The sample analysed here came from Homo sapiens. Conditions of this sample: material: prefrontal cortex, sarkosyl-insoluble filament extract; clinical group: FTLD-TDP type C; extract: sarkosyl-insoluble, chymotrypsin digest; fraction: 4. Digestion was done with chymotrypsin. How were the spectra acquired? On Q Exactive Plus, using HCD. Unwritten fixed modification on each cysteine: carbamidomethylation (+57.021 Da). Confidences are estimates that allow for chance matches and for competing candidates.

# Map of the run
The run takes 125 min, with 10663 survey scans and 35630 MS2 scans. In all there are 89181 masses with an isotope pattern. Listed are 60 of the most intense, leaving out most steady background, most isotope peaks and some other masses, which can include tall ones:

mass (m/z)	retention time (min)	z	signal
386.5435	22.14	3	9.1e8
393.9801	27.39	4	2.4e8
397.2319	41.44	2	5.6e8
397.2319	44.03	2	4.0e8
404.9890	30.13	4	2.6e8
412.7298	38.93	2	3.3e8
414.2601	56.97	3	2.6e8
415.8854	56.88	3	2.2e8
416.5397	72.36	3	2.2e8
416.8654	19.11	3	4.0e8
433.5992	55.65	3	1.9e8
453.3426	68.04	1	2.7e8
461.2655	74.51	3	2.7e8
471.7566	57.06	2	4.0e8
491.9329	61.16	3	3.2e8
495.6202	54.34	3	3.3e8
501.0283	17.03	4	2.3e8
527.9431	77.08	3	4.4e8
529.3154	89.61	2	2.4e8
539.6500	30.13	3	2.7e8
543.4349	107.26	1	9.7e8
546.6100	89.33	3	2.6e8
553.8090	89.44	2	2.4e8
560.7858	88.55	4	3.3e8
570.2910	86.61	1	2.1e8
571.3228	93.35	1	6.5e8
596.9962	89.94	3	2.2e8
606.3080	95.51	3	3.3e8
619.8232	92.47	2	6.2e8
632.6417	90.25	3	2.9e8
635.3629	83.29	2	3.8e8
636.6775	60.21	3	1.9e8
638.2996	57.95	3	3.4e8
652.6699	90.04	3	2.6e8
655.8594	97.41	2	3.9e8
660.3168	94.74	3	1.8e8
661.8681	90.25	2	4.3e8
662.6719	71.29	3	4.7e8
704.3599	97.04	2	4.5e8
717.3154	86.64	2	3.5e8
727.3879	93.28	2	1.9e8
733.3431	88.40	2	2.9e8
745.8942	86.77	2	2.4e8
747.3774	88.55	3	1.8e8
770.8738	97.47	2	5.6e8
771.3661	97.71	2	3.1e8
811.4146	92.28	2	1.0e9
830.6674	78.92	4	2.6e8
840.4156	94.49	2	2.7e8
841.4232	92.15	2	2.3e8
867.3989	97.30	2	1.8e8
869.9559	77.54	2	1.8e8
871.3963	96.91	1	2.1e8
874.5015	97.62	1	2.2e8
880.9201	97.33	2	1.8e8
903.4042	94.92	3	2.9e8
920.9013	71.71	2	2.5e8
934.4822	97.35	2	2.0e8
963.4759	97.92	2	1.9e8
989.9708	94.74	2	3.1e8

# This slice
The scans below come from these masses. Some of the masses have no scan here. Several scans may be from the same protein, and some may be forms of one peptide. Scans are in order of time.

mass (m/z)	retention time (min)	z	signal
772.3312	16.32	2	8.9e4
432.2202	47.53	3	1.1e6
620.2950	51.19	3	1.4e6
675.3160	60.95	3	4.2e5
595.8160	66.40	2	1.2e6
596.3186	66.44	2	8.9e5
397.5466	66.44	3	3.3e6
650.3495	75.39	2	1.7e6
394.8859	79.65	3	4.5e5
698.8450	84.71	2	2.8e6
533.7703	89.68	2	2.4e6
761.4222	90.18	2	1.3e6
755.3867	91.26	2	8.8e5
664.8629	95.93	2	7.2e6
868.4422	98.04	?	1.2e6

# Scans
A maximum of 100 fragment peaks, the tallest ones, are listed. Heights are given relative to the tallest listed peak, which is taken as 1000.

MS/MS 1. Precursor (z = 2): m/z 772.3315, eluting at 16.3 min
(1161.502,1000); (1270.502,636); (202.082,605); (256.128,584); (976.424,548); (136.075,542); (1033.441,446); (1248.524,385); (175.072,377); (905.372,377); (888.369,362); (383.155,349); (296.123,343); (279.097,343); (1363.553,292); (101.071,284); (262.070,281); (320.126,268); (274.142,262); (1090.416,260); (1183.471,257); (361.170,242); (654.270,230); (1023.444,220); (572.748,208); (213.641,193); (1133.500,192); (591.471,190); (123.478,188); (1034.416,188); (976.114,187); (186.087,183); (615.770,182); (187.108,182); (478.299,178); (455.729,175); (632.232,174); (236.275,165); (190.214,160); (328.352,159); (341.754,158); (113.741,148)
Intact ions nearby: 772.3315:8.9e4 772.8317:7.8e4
Assignments: 101.071 [imm. Q] | 136.075 [imm. Y] | 175.072 [b2+] | 186.087 [int(NA)] | 187.108 [int(SV)] | 202.082 [int(SN)] | 256.128 [b3-H2O+] | 274.142 [b3+] | 279.097 [y2-NH3+] | 296.123 [y2+] | 361.170 [b4+] | 383.155 [y3+] | 572.748 [b12-NH3++] | 615.770 [b13-H2O++] | 888.369 [b9-NH3+] | 905.372 [b9+] | 976.424 [b10+] | 1023.444 [y10+] | 1033.441 [b11+] | 1133.500 [a12+] | 1161.502 [b12+] | 1183.471 [y11+] | 1248.524 [b13+] | 1270.502 [y12+]
Peptide matches:
#1 SSVSCGRGNAGQSNY (prob. 99%)
Source protein: Fatty acid synthase (FASN, P49327)

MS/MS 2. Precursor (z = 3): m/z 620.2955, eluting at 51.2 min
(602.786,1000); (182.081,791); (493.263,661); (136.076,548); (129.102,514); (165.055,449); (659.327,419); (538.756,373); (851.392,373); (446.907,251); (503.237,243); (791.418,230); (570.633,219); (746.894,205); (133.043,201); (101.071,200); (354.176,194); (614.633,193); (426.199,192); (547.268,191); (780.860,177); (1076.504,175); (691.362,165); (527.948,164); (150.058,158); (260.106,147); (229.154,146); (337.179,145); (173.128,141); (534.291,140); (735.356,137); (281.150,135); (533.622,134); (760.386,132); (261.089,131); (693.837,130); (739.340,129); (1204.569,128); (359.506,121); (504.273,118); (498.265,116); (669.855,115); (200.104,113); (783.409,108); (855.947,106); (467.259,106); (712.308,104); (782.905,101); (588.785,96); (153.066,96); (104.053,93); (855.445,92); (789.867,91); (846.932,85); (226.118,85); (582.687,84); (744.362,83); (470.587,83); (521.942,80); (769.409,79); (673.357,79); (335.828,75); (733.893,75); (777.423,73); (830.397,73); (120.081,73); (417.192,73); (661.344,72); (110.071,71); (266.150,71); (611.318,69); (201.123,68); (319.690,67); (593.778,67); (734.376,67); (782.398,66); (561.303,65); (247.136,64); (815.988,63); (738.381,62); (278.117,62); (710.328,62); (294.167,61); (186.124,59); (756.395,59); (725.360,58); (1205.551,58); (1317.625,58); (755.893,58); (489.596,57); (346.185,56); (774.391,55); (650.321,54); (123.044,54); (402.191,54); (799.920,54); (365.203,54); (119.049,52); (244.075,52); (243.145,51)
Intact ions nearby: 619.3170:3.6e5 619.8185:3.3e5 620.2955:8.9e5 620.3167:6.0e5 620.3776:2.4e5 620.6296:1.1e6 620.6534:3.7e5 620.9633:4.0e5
Assignments: 101.071 [imm. Q] | 110.071 [imm. H] | 133.043 [imm. C(cam)] | 136.076 [imm. Y] | 173.128 [int(TV-CO)] | 182.081 [y1+] | 200.104 [int(AQ)] | 201.123 [int(TV)] | 226.118 [int(QP)] | 247.136 [b4++] | 281.150 [y2+] | 294.167 [b2+] | 337.179 [b6-H2O++] | 346.185 [b6++] | 354.176 [int(PGAQ)] | 365.203 [b3+] | 417.192 [b7-H2O++] | 426.199 [b7++] | 467.259 [int(PGAQL)] | 493.263 [b4+] | 503.237 [b9++] | 538.756 [b10++] | 593.778 [b11-H2O++] | 602.786 [b11++] | 650.321 [b12-H2O++] | 659.327 [b12++] | 673.357 [b6-H2O+] | 691.362 [b6+] | 739.340 [b13++] | 780.860 [b14-H2O++] | 789.867 [b14++] | 830.397 [b15-H2O++] | 851.392 [b7+] | 1076.504 [b10+] | 1204.569 [b11+]
Peptide matches:
#1 RHAQPTCPGAQLCTVY (prob. 99%)
Source protein: Fatty acid synthase (FASN, P49327)

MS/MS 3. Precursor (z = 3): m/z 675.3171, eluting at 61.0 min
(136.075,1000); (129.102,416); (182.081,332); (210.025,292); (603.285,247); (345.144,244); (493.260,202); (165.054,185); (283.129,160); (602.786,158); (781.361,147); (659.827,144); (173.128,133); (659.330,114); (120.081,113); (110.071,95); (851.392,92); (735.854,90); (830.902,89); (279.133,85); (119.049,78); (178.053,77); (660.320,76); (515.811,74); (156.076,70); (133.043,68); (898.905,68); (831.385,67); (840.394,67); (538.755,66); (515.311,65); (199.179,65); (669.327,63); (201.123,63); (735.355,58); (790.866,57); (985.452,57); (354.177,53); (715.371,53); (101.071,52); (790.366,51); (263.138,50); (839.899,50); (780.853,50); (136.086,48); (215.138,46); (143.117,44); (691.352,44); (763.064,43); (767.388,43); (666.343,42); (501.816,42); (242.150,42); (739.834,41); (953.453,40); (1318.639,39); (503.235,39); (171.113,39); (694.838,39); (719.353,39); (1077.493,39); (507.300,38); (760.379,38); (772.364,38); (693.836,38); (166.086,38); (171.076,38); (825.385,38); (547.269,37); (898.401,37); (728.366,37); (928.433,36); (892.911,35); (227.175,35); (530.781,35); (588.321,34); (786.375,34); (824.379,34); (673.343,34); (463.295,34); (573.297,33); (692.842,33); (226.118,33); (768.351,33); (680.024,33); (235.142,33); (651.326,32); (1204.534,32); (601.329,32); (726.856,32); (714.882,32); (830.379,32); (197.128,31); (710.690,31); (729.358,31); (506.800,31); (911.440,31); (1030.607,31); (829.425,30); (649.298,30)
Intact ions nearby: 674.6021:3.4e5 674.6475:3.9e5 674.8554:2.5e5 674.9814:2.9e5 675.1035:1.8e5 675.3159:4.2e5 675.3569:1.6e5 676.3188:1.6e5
Assignments: 101.071 [imm. Q] | 110.071 [imm. H] | 133.043 [imm. C(cam)] | 136.075 [imm. Y] | 182.081 [y1+] | 226.118 [int(PGA)] | 345.144 [y2+] | 354.177 [int(PGAQ)] | 493.260 [b4+] | 503.235 [b9++] | 538.755 [b10++] | 573.297 [b5-NH3+] | 602.786 [b11++] | 603.285 [b11++ M+1] | 659.330 [b12++] | 659.827 [b12++ M+1] | 673.343 [b6-H2O+] | 691.352 [b6+] | 780.853 [b14-H2O++] | 781.361 [b14-NH3++] | 851.392 [b7+] | 928.433 [y7-H2O+]
Peptide matches:
#1 RHAQPTCPGAQLCTVYY as its M+2 isotope (prob. 80%)
#2 RHAQPTCPGAQ(deam)LCTVYY as its M+1 isotope (prob. 20%)
Source protein: Fatty acid synthase (FASN, P49327)

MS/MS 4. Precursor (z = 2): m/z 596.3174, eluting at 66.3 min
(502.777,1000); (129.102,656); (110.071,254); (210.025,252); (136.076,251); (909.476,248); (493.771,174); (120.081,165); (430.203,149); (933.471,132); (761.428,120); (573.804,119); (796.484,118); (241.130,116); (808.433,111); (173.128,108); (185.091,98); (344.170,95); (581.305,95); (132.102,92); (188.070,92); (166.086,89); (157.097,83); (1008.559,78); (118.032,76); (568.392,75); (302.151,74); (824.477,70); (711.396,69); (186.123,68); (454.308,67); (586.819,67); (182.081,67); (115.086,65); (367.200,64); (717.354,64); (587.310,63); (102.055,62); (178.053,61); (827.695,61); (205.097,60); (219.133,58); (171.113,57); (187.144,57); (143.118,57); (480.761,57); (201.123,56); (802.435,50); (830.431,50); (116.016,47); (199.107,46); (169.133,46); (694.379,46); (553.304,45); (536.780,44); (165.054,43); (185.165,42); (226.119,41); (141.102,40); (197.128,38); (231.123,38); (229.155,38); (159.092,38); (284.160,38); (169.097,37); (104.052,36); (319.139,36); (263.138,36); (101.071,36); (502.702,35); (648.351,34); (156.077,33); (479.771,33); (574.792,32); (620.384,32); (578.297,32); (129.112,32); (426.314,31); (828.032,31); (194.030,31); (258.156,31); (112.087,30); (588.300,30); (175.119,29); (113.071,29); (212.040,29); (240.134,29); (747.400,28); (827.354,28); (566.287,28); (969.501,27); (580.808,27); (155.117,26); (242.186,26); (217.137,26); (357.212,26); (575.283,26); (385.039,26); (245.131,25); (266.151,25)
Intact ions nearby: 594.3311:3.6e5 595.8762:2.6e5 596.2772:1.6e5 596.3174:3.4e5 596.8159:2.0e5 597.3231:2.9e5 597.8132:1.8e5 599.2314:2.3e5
Assignments: 112.087 [imm. R-NH3] | 129.112 [imm. R] | 159.092 [imm. W] | 205.097 [y1+] | 241.130 [b2-NH3+] | 258.156 [b2+] | 263.138 [b5-H2O++] | 344.170 [y2-NH3+] | 430.203 [b4+] | 493.771 [b9++] | 536.780 [y9-NH3++] | 586.819 [prec-H2O++] | 587.310 [prec-NH3++] | 648.351 [y5+] | 717.354 [b7+] | 761.428 [y6+] | 802.435 [a8+] | 830.431 [b8+] | 933.471 [y8+] | 969.501 [b9-NH3+]
Peptide matches:
#1 TRGDLSSIRW as its M+1 isotope (prob. 99%)
Source protein: Fatty acid synthase (FASN, P49327)

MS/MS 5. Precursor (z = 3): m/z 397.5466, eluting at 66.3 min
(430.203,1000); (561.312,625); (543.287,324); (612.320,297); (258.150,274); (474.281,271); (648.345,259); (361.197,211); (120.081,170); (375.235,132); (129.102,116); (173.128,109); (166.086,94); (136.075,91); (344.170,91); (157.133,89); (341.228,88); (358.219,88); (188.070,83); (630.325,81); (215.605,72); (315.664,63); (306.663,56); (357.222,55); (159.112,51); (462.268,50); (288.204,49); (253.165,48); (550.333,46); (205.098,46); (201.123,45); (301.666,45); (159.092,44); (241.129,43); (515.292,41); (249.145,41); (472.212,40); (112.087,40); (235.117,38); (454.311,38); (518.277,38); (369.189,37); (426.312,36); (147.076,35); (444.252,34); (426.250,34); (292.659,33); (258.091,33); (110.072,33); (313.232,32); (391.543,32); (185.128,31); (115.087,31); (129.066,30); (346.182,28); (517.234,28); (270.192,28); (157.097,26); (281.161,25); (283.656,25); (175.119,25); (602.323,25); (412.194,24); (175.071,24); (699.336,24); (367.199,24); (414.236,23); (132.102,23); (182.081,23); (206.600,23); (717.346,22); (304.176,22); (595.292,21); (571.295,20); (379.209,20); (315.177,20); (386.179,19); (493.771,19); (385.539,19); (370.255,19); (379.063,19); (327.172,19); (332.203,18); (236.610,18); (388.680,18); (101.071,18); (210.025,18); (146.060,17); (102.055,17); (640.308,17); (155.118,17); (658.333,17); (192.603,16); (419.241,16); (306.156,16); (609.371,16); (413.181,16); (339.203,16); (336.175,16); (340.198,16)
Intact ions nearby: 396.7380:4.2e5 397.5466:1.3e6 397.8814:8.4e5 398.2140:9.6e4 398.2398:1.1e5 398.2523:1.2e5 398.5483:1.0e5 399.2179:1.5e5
Assignments: 112.087 [imm. R-NH3] | 147.076 [int(SS-CO)] | 159.092 [imm. W] | 173.128 [int(LS-CO)] | 175.071 [int(SS)] | 201.123 [int(LS)] | 205.098 [y1+] | 206.600 [b4-H2O++] | 215.605 [b4++] | 241.129 [b2-NH3+] | 270.192 [int(IR)] | 281.161 [y4++] | 315.177 [b3+] | 315.664 [b6++] | 344.170 [y2-NH3+] | 357.222 [int(SIR)] | 361.197 [y2+] | 391.543 [prec-H2O+++] | 412.194 [b4-H2O+] | 413.181 [b4-NH3+] | 430.203 [b4+] | 444.252 [int(SSIR)] | 474.281 [y3+] | 493.771 [b9++] | 515.292 [a5+] | 543.287 [b5+] | 561.312 [y4+] | 602.323 [a6+] | 630.325 [b6+] | 648.345 [y5+] | 699.336 [b7-H2O+] | 717.346 [b7+]
Peptide matches:
#1 TRGDLSSIRW (prob. 99%)
Source protein: Fatty acid synthase (FASN, P49327)

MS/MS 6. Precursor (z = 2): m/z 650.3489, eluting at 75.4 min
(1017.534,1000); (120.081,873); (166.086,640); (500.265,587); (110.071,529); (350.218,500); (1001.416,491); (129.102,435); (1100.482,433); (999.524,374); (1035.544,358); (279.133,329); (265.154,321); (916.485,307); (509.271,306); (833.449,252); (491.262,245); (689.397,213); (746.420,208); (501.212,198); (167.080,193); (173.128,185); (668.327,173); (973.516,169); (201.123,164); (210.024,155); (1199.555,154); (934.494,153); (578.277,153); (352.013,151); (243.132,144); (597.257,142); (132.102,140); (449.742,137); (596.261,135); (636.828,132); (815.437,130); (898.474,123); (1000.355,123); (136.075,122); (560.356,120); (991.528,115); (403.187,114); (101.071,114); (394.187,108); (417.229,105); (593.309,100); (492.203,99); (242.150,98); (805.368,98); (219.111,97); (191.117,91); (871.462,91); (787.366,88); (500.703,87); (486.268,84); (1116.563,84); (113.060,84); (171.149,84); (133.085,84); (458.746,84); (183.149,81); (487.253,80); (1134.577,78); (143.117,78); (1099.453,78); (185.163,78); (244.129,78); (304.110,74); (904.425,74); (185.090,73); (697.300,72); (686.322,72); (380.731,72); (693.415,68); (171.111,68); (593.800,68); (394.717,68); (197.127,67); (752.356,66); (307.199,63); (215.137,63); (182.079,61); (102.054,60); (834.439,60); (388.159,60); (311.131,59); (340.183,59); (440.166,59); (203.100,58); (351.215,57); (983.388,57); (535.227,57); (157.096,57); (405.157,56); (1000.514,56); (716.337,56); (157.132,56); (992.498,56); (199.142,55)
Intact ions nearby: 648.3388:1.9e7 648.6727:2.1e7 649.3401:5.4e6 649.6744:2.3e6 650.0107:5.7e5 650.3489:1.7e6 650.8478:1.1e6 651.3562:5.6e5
Assignments: 102.054 [imm. E] | 110.071 [imm. H] | 120.081 [imm. F] | 166.086 [y1+] | 185.163 [a2+] | 265.154 [y2+] | 340.183 [int(PIE)] | 350.218 [b3+] | 417.229 [b8++] | 458.746 [b9-H2O++] | 509.271 [b10-H2O++] | 560.356 [b5+] | 689.397 [b6+] | 746.420 [b7+] | 815.437 [b8-H2O+] | 833.449 [b8+] | 916.485 [b9-H2O+] | 934.494 [b9+] | 1017.534 [b10-H2O+] | 1035.544 [b10+]
Peptide matches:
#1 LVHPIEGSTTVF (prob. 99%)
Source protein: Fatty acid synthase (FASN, P49327)

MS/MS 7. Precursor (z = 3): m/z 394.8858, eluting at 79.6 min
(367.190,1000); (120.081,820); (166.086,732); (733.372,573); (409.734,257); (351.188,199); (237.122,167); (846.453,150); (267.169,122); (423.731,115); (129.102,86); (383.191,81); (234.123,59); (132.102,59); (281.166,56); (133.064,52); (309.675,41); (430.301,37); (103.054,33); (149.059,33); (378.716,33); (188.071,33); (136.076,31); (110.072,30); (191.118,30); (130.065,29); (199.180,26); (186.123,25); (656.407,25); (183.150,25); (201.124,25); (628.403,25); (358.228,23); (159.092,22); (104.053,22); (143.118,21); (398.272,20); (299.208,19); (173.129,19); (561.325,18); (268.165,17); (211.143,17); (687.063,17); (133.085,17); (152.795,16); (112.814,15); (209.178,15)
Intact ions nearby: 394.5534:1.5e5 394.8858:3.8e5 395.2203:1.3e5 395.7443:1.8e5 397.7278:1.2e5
Assignments: 110.072 [imm. H] | 120.081 [imm. F] | 166.086 [y1+] | 183.150 [int(PL-CO)] | 211.143 [int(PL)] | 237.122 [y2+] | 268.165 [int(PLG)] | 281.166 [b5++] | 309.675 [b6++] | 351.188 [b3+] | 367.190 [b7++] | 383.191 [int(PLGD)] | 423.731 [b8++] | 561.325 [b5+] | 733.372 [b7+] | 846.453 [b8+]
Peptide matches:
#1 RGHPLGDIVAF as its M+1 isotope (prob. 99%)
Source protein: Fatty acid synthase (FASN, P49327)

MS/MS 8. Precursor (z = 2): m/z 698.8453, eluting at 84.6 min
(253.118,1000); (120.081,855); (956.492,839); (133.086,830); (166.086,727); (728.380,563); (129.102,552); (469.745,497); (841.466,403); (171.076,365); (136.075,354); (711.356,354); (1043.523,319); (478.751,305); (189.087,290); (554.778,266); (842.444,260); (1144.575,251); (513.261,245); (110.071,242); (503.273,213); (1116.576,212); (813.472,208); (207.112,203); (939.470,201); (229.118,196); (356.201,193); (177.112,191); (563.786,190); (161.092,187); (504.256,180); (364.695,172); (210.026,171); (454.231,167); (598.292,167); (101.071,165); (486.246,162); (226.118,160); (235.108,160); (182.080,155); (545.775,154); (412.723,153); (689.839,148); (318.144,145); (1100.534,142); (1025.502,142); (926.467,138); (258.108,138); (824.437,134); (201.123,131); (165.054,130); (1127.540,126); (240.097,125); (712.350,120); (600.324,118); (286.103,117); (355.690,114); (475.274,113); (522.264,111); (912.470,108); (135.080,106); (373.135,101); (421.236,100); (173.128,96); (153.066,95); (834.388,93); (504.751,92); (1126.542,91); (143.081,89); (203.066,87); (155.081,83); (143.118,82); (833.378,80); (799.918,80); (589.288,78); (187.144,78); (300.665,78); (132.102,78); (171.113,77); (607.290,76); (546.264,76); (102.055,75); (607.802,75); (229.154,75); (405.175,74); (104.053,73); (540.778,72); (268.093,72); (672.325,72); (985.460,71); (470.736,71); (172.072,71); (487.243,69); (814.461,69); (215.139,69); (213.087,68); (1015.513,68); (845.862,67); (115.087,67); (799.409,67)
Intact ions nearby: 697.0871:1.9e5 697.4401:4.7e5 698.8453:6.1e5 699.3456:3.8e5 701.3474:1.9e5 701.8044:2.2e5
Assignments: 101.071 [a1+] | 120.081 [imm. F] | 161.092 [int(ST-CO)] | 166.086 [y1+] | 171.076 [int(ST-H2O)] | 189.087 [int(ST)] | 201.123 [int(LD-CO)] | 203.066 [int(DS)] | 226.118 [int(PQ)] | 229.118 [int(LD)] | 235.108 [y2-H2O+] | 253.118 [y2+] | 355.690 [b6-H2O++] | 356.201 [b3+] | 364.695 [b6++] | 412.723 [b7-NH3++] | 421.236 [b7++] | 454.231 [int(PQLD)] | 469.745 [b8-H2O++] | 475.274 [a4+] | 478.751 [b8++] | 486.246 [b4-NH3+] | 503.273 [b4+] | 513.261 [b9-H2O++] | 522.264 [b9++] | 563.786 [b10-H2O++] | 600.324 [b5+] | 689.839 [prec-H2O++] | 711.356 [b6-NH3+] | 728.380 [b6+] | 813.472 [a7+] | 824.437 [b7-NH3+] | 841.466 [b7+] | 939.470 [b8-NH3+] | 956.492 [b8+] | 1043.523 [b9+] | 1116.576 [a10+] | 1127.540 [b10-NH3+] | 1144.575 [b10+]
Peptide matches:
#1 QARFPQLDSTSF (prob. 99%)
Source protein: Fatty acid synthase (FASN, P49327)

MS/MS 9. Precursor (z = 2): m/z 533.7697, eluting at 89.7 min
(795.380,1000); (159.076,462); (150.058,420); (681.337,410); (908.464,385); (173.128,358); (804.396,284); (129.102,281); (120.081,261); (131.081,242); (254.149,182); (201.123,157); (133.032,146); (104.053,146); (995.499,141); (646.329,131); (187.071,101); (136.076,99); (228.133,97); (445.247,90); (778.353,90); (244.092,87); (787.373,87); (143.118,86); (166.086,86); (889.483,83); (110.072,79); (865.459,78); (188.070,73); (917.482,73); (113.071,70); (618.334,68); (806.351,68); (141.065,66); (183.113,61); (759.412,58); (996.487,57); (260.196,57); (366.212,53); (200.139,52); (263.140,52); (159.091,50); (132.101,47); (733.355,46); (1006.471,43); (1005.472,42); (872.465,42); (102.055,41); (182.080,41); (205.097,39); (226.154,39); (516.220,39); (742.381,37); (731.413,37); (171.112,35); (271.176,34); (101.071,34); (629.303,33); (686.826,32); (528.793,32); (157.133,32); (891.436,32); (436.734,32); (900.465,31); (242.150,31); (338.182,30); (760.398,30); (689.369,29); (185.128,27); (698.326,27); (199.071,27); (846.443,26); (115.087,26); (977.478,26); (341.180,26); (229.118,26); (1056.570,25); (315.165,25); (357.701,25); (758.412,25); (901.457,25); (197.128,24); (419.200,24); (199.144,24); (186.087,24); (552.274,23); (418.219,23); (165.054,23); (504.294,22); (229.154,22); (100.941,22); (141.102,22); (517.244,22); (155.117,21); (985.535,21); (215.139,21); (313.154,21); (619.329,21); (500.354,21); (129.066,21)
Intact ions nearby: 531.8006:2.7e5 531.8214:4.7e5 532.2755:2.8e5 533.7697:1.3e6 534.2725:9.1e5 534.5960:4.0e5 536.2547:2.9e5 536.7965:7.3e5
Assignments: 104.053 [imm. M] | 120.081 [imm. F] | 131.081 [a2+] | 141.065 [b2-H2O+] | 150.058 [y1+] | 159.076 [b2+] | 173.128 [int(SL-CO)] | 183.113 [int(SL-H2O)] | 200.139 [int(LN-CO)] | 201.123 [int(SL)] | 228.133 [int(LN)] | 229.118 [int(DI)] | 254.149 [b3-H2O+] | 263.140 [y2+] | 315.165 [int(SLN)] | 418.219 [int(NFR)] | 419.200 [int(FRD)] | 517.244 [y4-NH3+] | 681.337 [y5+] | 689.369 [b6+] | 778.353 [y6-NH3+] | 787.373 [b7-NH3+] | 795.380 [y6+] | 804.396 [b7+] | 889.483 [a8+] | 891.436 [y7-NH3+] | 908.464 [y7+] | 917.482 [b8+] | 977.478 [y8-H2O+] | 995.499 [y8+]
Peptide matches:
#1 ASLNFRDIM (prob. 99%)
Source protein: Fatty acid synthase (FASN, P49327)

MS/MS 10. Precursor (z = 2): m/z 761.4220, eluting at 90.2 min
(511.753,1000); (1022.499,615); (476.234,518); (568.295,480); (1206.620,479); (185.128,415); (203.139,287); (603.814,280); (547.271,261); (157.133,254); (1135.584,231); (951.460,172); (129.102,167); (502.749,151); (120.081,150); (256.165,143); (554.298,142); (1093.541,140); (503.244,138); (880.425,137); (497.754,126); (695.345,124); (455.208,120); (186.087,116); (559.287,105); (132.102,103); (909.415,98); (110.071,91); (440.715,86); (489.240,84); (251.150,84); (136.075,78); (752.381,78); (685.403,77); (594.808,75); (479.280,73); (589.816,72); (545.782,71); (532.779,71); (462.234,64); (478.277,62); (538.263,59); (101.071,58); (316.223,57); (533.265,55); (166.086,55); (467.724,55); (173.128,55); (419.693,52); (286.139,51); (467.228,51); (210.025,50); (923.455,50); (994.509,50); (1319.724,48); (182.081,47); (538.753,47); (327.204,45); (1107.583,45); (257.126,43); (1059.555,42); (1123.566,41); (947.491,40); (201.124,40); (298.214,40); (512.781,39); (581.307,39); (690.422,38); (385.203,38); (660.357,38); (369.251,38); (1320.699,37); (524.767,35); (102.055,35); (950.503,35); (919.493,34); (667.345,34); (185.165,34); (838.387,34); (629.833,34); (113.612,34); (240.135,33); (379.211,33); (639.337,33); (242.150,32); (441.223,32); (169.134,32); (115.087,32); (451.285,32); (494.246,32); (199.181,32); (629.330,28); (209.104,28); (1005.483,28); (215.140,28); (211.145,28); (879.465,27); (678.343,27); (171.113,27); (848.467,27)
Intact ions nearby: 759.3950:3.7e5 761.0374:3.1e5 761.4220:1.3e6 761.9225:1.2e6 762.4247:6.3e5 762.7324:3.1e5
Assignments: 101.071 [imm. Q] | 110.071 [imm. H] | 132.102 [y1+] | 185.128 [y2-H2O+] | 186.087 [int(GQ)] | 203.139 [y2+] | 251.150 [b2+] | 256.165 [int(AAI)] | 257.126 [int(GQA)] | 298.214 [y3-H2O+] | 316.223 [y3+] | 327.204 [int(AAIA)] | 369.251 [y4-H2O+] | 440.715 [b10++] | 467.228 [b11-H2O++] | 467.724 [b11-NH3++] | 476.234 [b11++] | 502.749 [b12-H2O++] | 503.244 [b12-NH3++] | 511.753 [b12++] | 559.287 [b13-H2O++] | 568.295 [b13++] | 594.808 [b14-H2O++] | 603.814 [b14++] | 660.357 [b15++] | 695.345 [b8+] | 880.425 [b10+] | 951.460 [b11+] | 994.509 [a12+] | 1022.499 [b12+] | 1107.583 [a13+] | 1135.584 [b13+] | 1206.620 [b14+]
Peptide matches:
#1 IHSGSGGVGQAAIAIAL (prob. 99%)
Source protein: Fatty acid synthase (FASN, P49327)

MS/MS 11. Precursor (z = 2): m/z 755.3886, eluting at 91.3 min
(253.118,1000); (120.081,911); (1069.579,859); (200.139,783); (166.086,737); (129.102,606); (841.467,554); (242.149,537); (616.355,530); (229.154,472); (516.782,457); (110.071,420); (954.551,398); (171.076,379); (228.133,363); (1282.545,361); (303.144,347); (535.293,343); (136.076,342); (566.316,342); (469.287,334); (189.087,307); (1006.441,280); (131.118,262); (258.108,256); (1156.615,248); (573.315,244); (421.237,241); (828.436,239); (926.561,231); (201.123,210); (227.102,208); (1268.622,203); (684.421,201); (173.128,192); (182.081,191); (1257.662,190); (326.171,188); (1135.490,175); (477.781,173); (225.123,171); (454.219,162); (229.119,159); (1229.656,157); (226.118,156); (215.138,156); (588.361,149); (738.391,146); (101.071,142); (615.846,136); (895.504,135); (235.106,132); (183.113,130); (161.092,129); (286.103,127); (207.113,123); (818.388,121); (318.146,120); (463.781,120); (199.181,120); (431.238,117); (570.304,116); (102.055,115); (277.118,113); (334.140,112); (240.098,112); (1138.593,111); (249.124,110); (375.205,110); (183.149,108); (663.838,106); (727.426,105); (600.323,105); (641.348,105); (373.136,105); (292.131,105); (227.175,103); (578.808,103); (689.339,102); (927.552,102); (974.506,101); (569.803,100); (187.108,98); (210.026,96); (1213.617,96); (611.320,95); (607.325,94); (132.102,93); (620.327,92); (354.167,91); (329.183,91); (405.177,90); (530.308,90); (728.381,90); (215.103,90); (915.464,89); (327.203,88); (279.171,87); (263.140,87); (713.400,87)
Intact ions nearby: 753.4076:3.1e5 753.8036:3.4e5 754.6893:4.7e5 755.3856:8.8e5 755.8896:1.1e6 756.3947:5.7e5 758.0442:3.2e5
Compared with scan 8, this peptide measures about 113.09 Da heavier. Recurring here: scan 8's y1+ and y2+. Moved by the same mass, divided by the ion's charge: scan 8's b3+ to 469.287 (b4+ here), b4+ to 616.355 (b5+ here), b5+ to 713.400 (b6+ here), b6+ to 841.467 (b7+ here), b6++ to 421.237 (b7++ here).
Assignments: 101.071 [imm. Q] | 120.081 [imm. F] | 166.086 [y1+] | 225.123 [b2-NH3+] | 235.106 [y2-H2O+] | 242.149 [b2+] | 253.118 [y2+] | 354.167 [y3+] | 421.237 [b7++] | 469.287 [b4+] | 477.781 [b8++] | 535.293 [b9++] | 569.803 [b10-H2O++] | 570.304 [b10-H2O++ M+1] | 578.808 [b10++] | 588.361 [a5+] | 616.355 [b5+] | 620.327 [b11-H2O++] | 663.838 [b12-H2O++] | 713.400 [b6+] | 841.467 [b7+] | 926.561 [a8+] | 954.551 [b8+] | 1069.579 [b9+] | 1138.593 [b10-H2O+] | 1156.615 [b10+] | 1229.656 [a11+] | 1257.662 [b11+] | 1268.622 [y11+]
Peptide matches:
#1 LQARFPQLDSTSF (prob. 99%)
Source protein: Fatty acid synthase (FASN, P49327)

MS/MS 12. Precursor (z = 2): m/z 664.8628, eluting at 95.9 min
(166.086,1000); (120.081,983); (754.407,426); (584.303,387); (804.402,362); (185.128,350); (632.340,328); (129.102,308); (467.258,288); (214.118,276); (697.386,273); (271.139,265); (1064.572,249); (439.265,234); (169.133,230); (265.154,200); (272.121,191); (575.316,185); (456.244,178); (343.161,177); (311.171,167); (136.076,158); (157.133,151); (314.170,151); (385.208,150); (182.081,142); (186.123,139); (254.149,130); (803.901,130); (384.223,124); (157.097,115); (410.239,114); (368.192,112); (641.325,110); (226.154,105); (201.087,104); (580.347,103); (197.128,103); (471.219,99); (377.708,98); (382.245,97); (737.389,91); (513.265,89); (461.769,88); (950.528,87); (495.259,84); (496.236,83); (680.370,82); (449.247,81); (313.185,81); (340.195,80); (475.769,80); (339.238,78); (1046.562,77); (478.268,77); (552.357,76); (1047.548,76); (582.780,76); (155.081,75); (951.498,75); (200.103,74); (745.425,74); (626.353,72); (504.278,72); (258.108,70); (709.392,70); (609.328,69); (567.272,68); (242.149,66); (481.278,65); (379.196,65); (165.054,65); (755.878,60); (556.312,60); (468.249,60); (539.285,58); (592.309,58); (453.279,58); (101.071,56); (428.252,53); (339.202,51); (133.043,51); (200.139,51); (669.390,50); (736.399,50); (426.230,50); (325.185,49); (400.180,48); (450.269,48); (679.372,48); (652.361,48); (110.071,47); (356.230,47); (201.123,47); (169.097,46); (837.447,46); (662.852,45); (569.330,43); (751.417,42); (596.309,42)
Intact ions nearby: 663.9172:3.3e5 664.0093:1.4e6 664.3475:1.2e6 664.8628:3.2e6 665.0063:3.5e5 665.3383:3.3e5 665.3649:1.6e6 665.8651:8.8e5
Assignments: 101.071 [imm. Q] | 120.081 [imm. F] | 129.102 [int(VG-CO)] | 155.081 [int(GP)] | 157.097 [int(VG)] | 157.133 [a2+] | 166.086 [y1+] | 169.133 [int(PV-CO)] | 185.128 [b2+] | 197.128 [int(PV)] | 200.103 [int(AQ)] | 201.087 [int(AE)] | 214.118 [int(VGG)] | 242.149 [int(QL)] | 254.149 [int(GPV)] | 265.154 [y2+] | 271.139 [int(AAQ)] | 311.171 [int(GPVG)] | 313.185 [int(AQL)] | 314.170 [b3+] | 343.161 [int(AEAA)] | 379.196 [y4+] | 384.223 [int(AAQL)] | 385.208 [b4+] | 400.180 [int(EAAQ)] | 410.239 [int(PVGGV)] | 428.252 [a5+] | 456.244 [b5+] | 478.268 [y5+] | 556.312 [a6+] | 567.272 [b6-NH3+] | 575.316 [y6+] | 584.303 [b6+] | 632.340 [y7+] | 669.390 [a7+] | 679.372 [b7-H2O+] | 697.386 [b7+] | 736.399 [b8-H2O+] | 745.425 [y8+] | 754.407 [b8+] | 950.528 [b10+] | 1046.562 [b12-H2O+] | 1047.548 [b12-NH3+] | 1064.572 [b12+]
Peptide matches:
#1 IAEAAQLGPVGGVF (prob. 99%)
Source protein: Fatty acid synthase (FASN, P49327)

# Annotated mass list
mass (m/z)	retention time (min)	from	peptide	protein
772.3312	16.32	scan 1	SSVSCGRGNAGQSNY	FASN
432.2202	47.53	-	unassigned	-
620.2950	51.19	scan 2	RHAQPTCPGAQLCTVY	FASN
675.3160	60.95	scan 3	RHAQPTCPGAQLCTVYY as its M+2 isotope (uncertain)	FASN
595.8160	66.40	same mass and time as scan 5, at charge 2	TRGDLSSIRW	FASN
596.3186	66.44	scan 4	TRGDLSSIRW as its M+1 isotope	FASN
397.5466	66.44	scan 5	TRGDLSSIRW	FASN
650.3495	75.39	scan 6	LVHPIEGSTTVF	FASN
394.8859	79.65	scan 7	RGHPLGDIVAF as its M+1 isotope	FASN
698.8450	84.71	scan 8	QARFPQLDSTSF	FASN
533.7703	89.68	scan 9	ASLNFRDIM	FASN
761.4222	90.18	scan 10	IHSGSGGVGQAAIAIAL	FASN
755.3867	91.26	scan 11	LQARFPQLDSTSF	FASN
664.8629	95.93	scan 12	IAEAAQLGPVGGVF	FASN
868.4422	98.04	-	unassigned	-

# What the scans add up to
- Scans 1, 2, 3, 4, 5, 6, 7, 8, 9, 10, 11 and 12: 11 peptides of Fatty acid synthase (FASN, P49327). These scans cover residues 1349-1359, 1537-1546, 1552-1577, 1673-1689, 1708-1720, 1956-1969, 2020-2034 and 2246-2257 of its 2511 residues.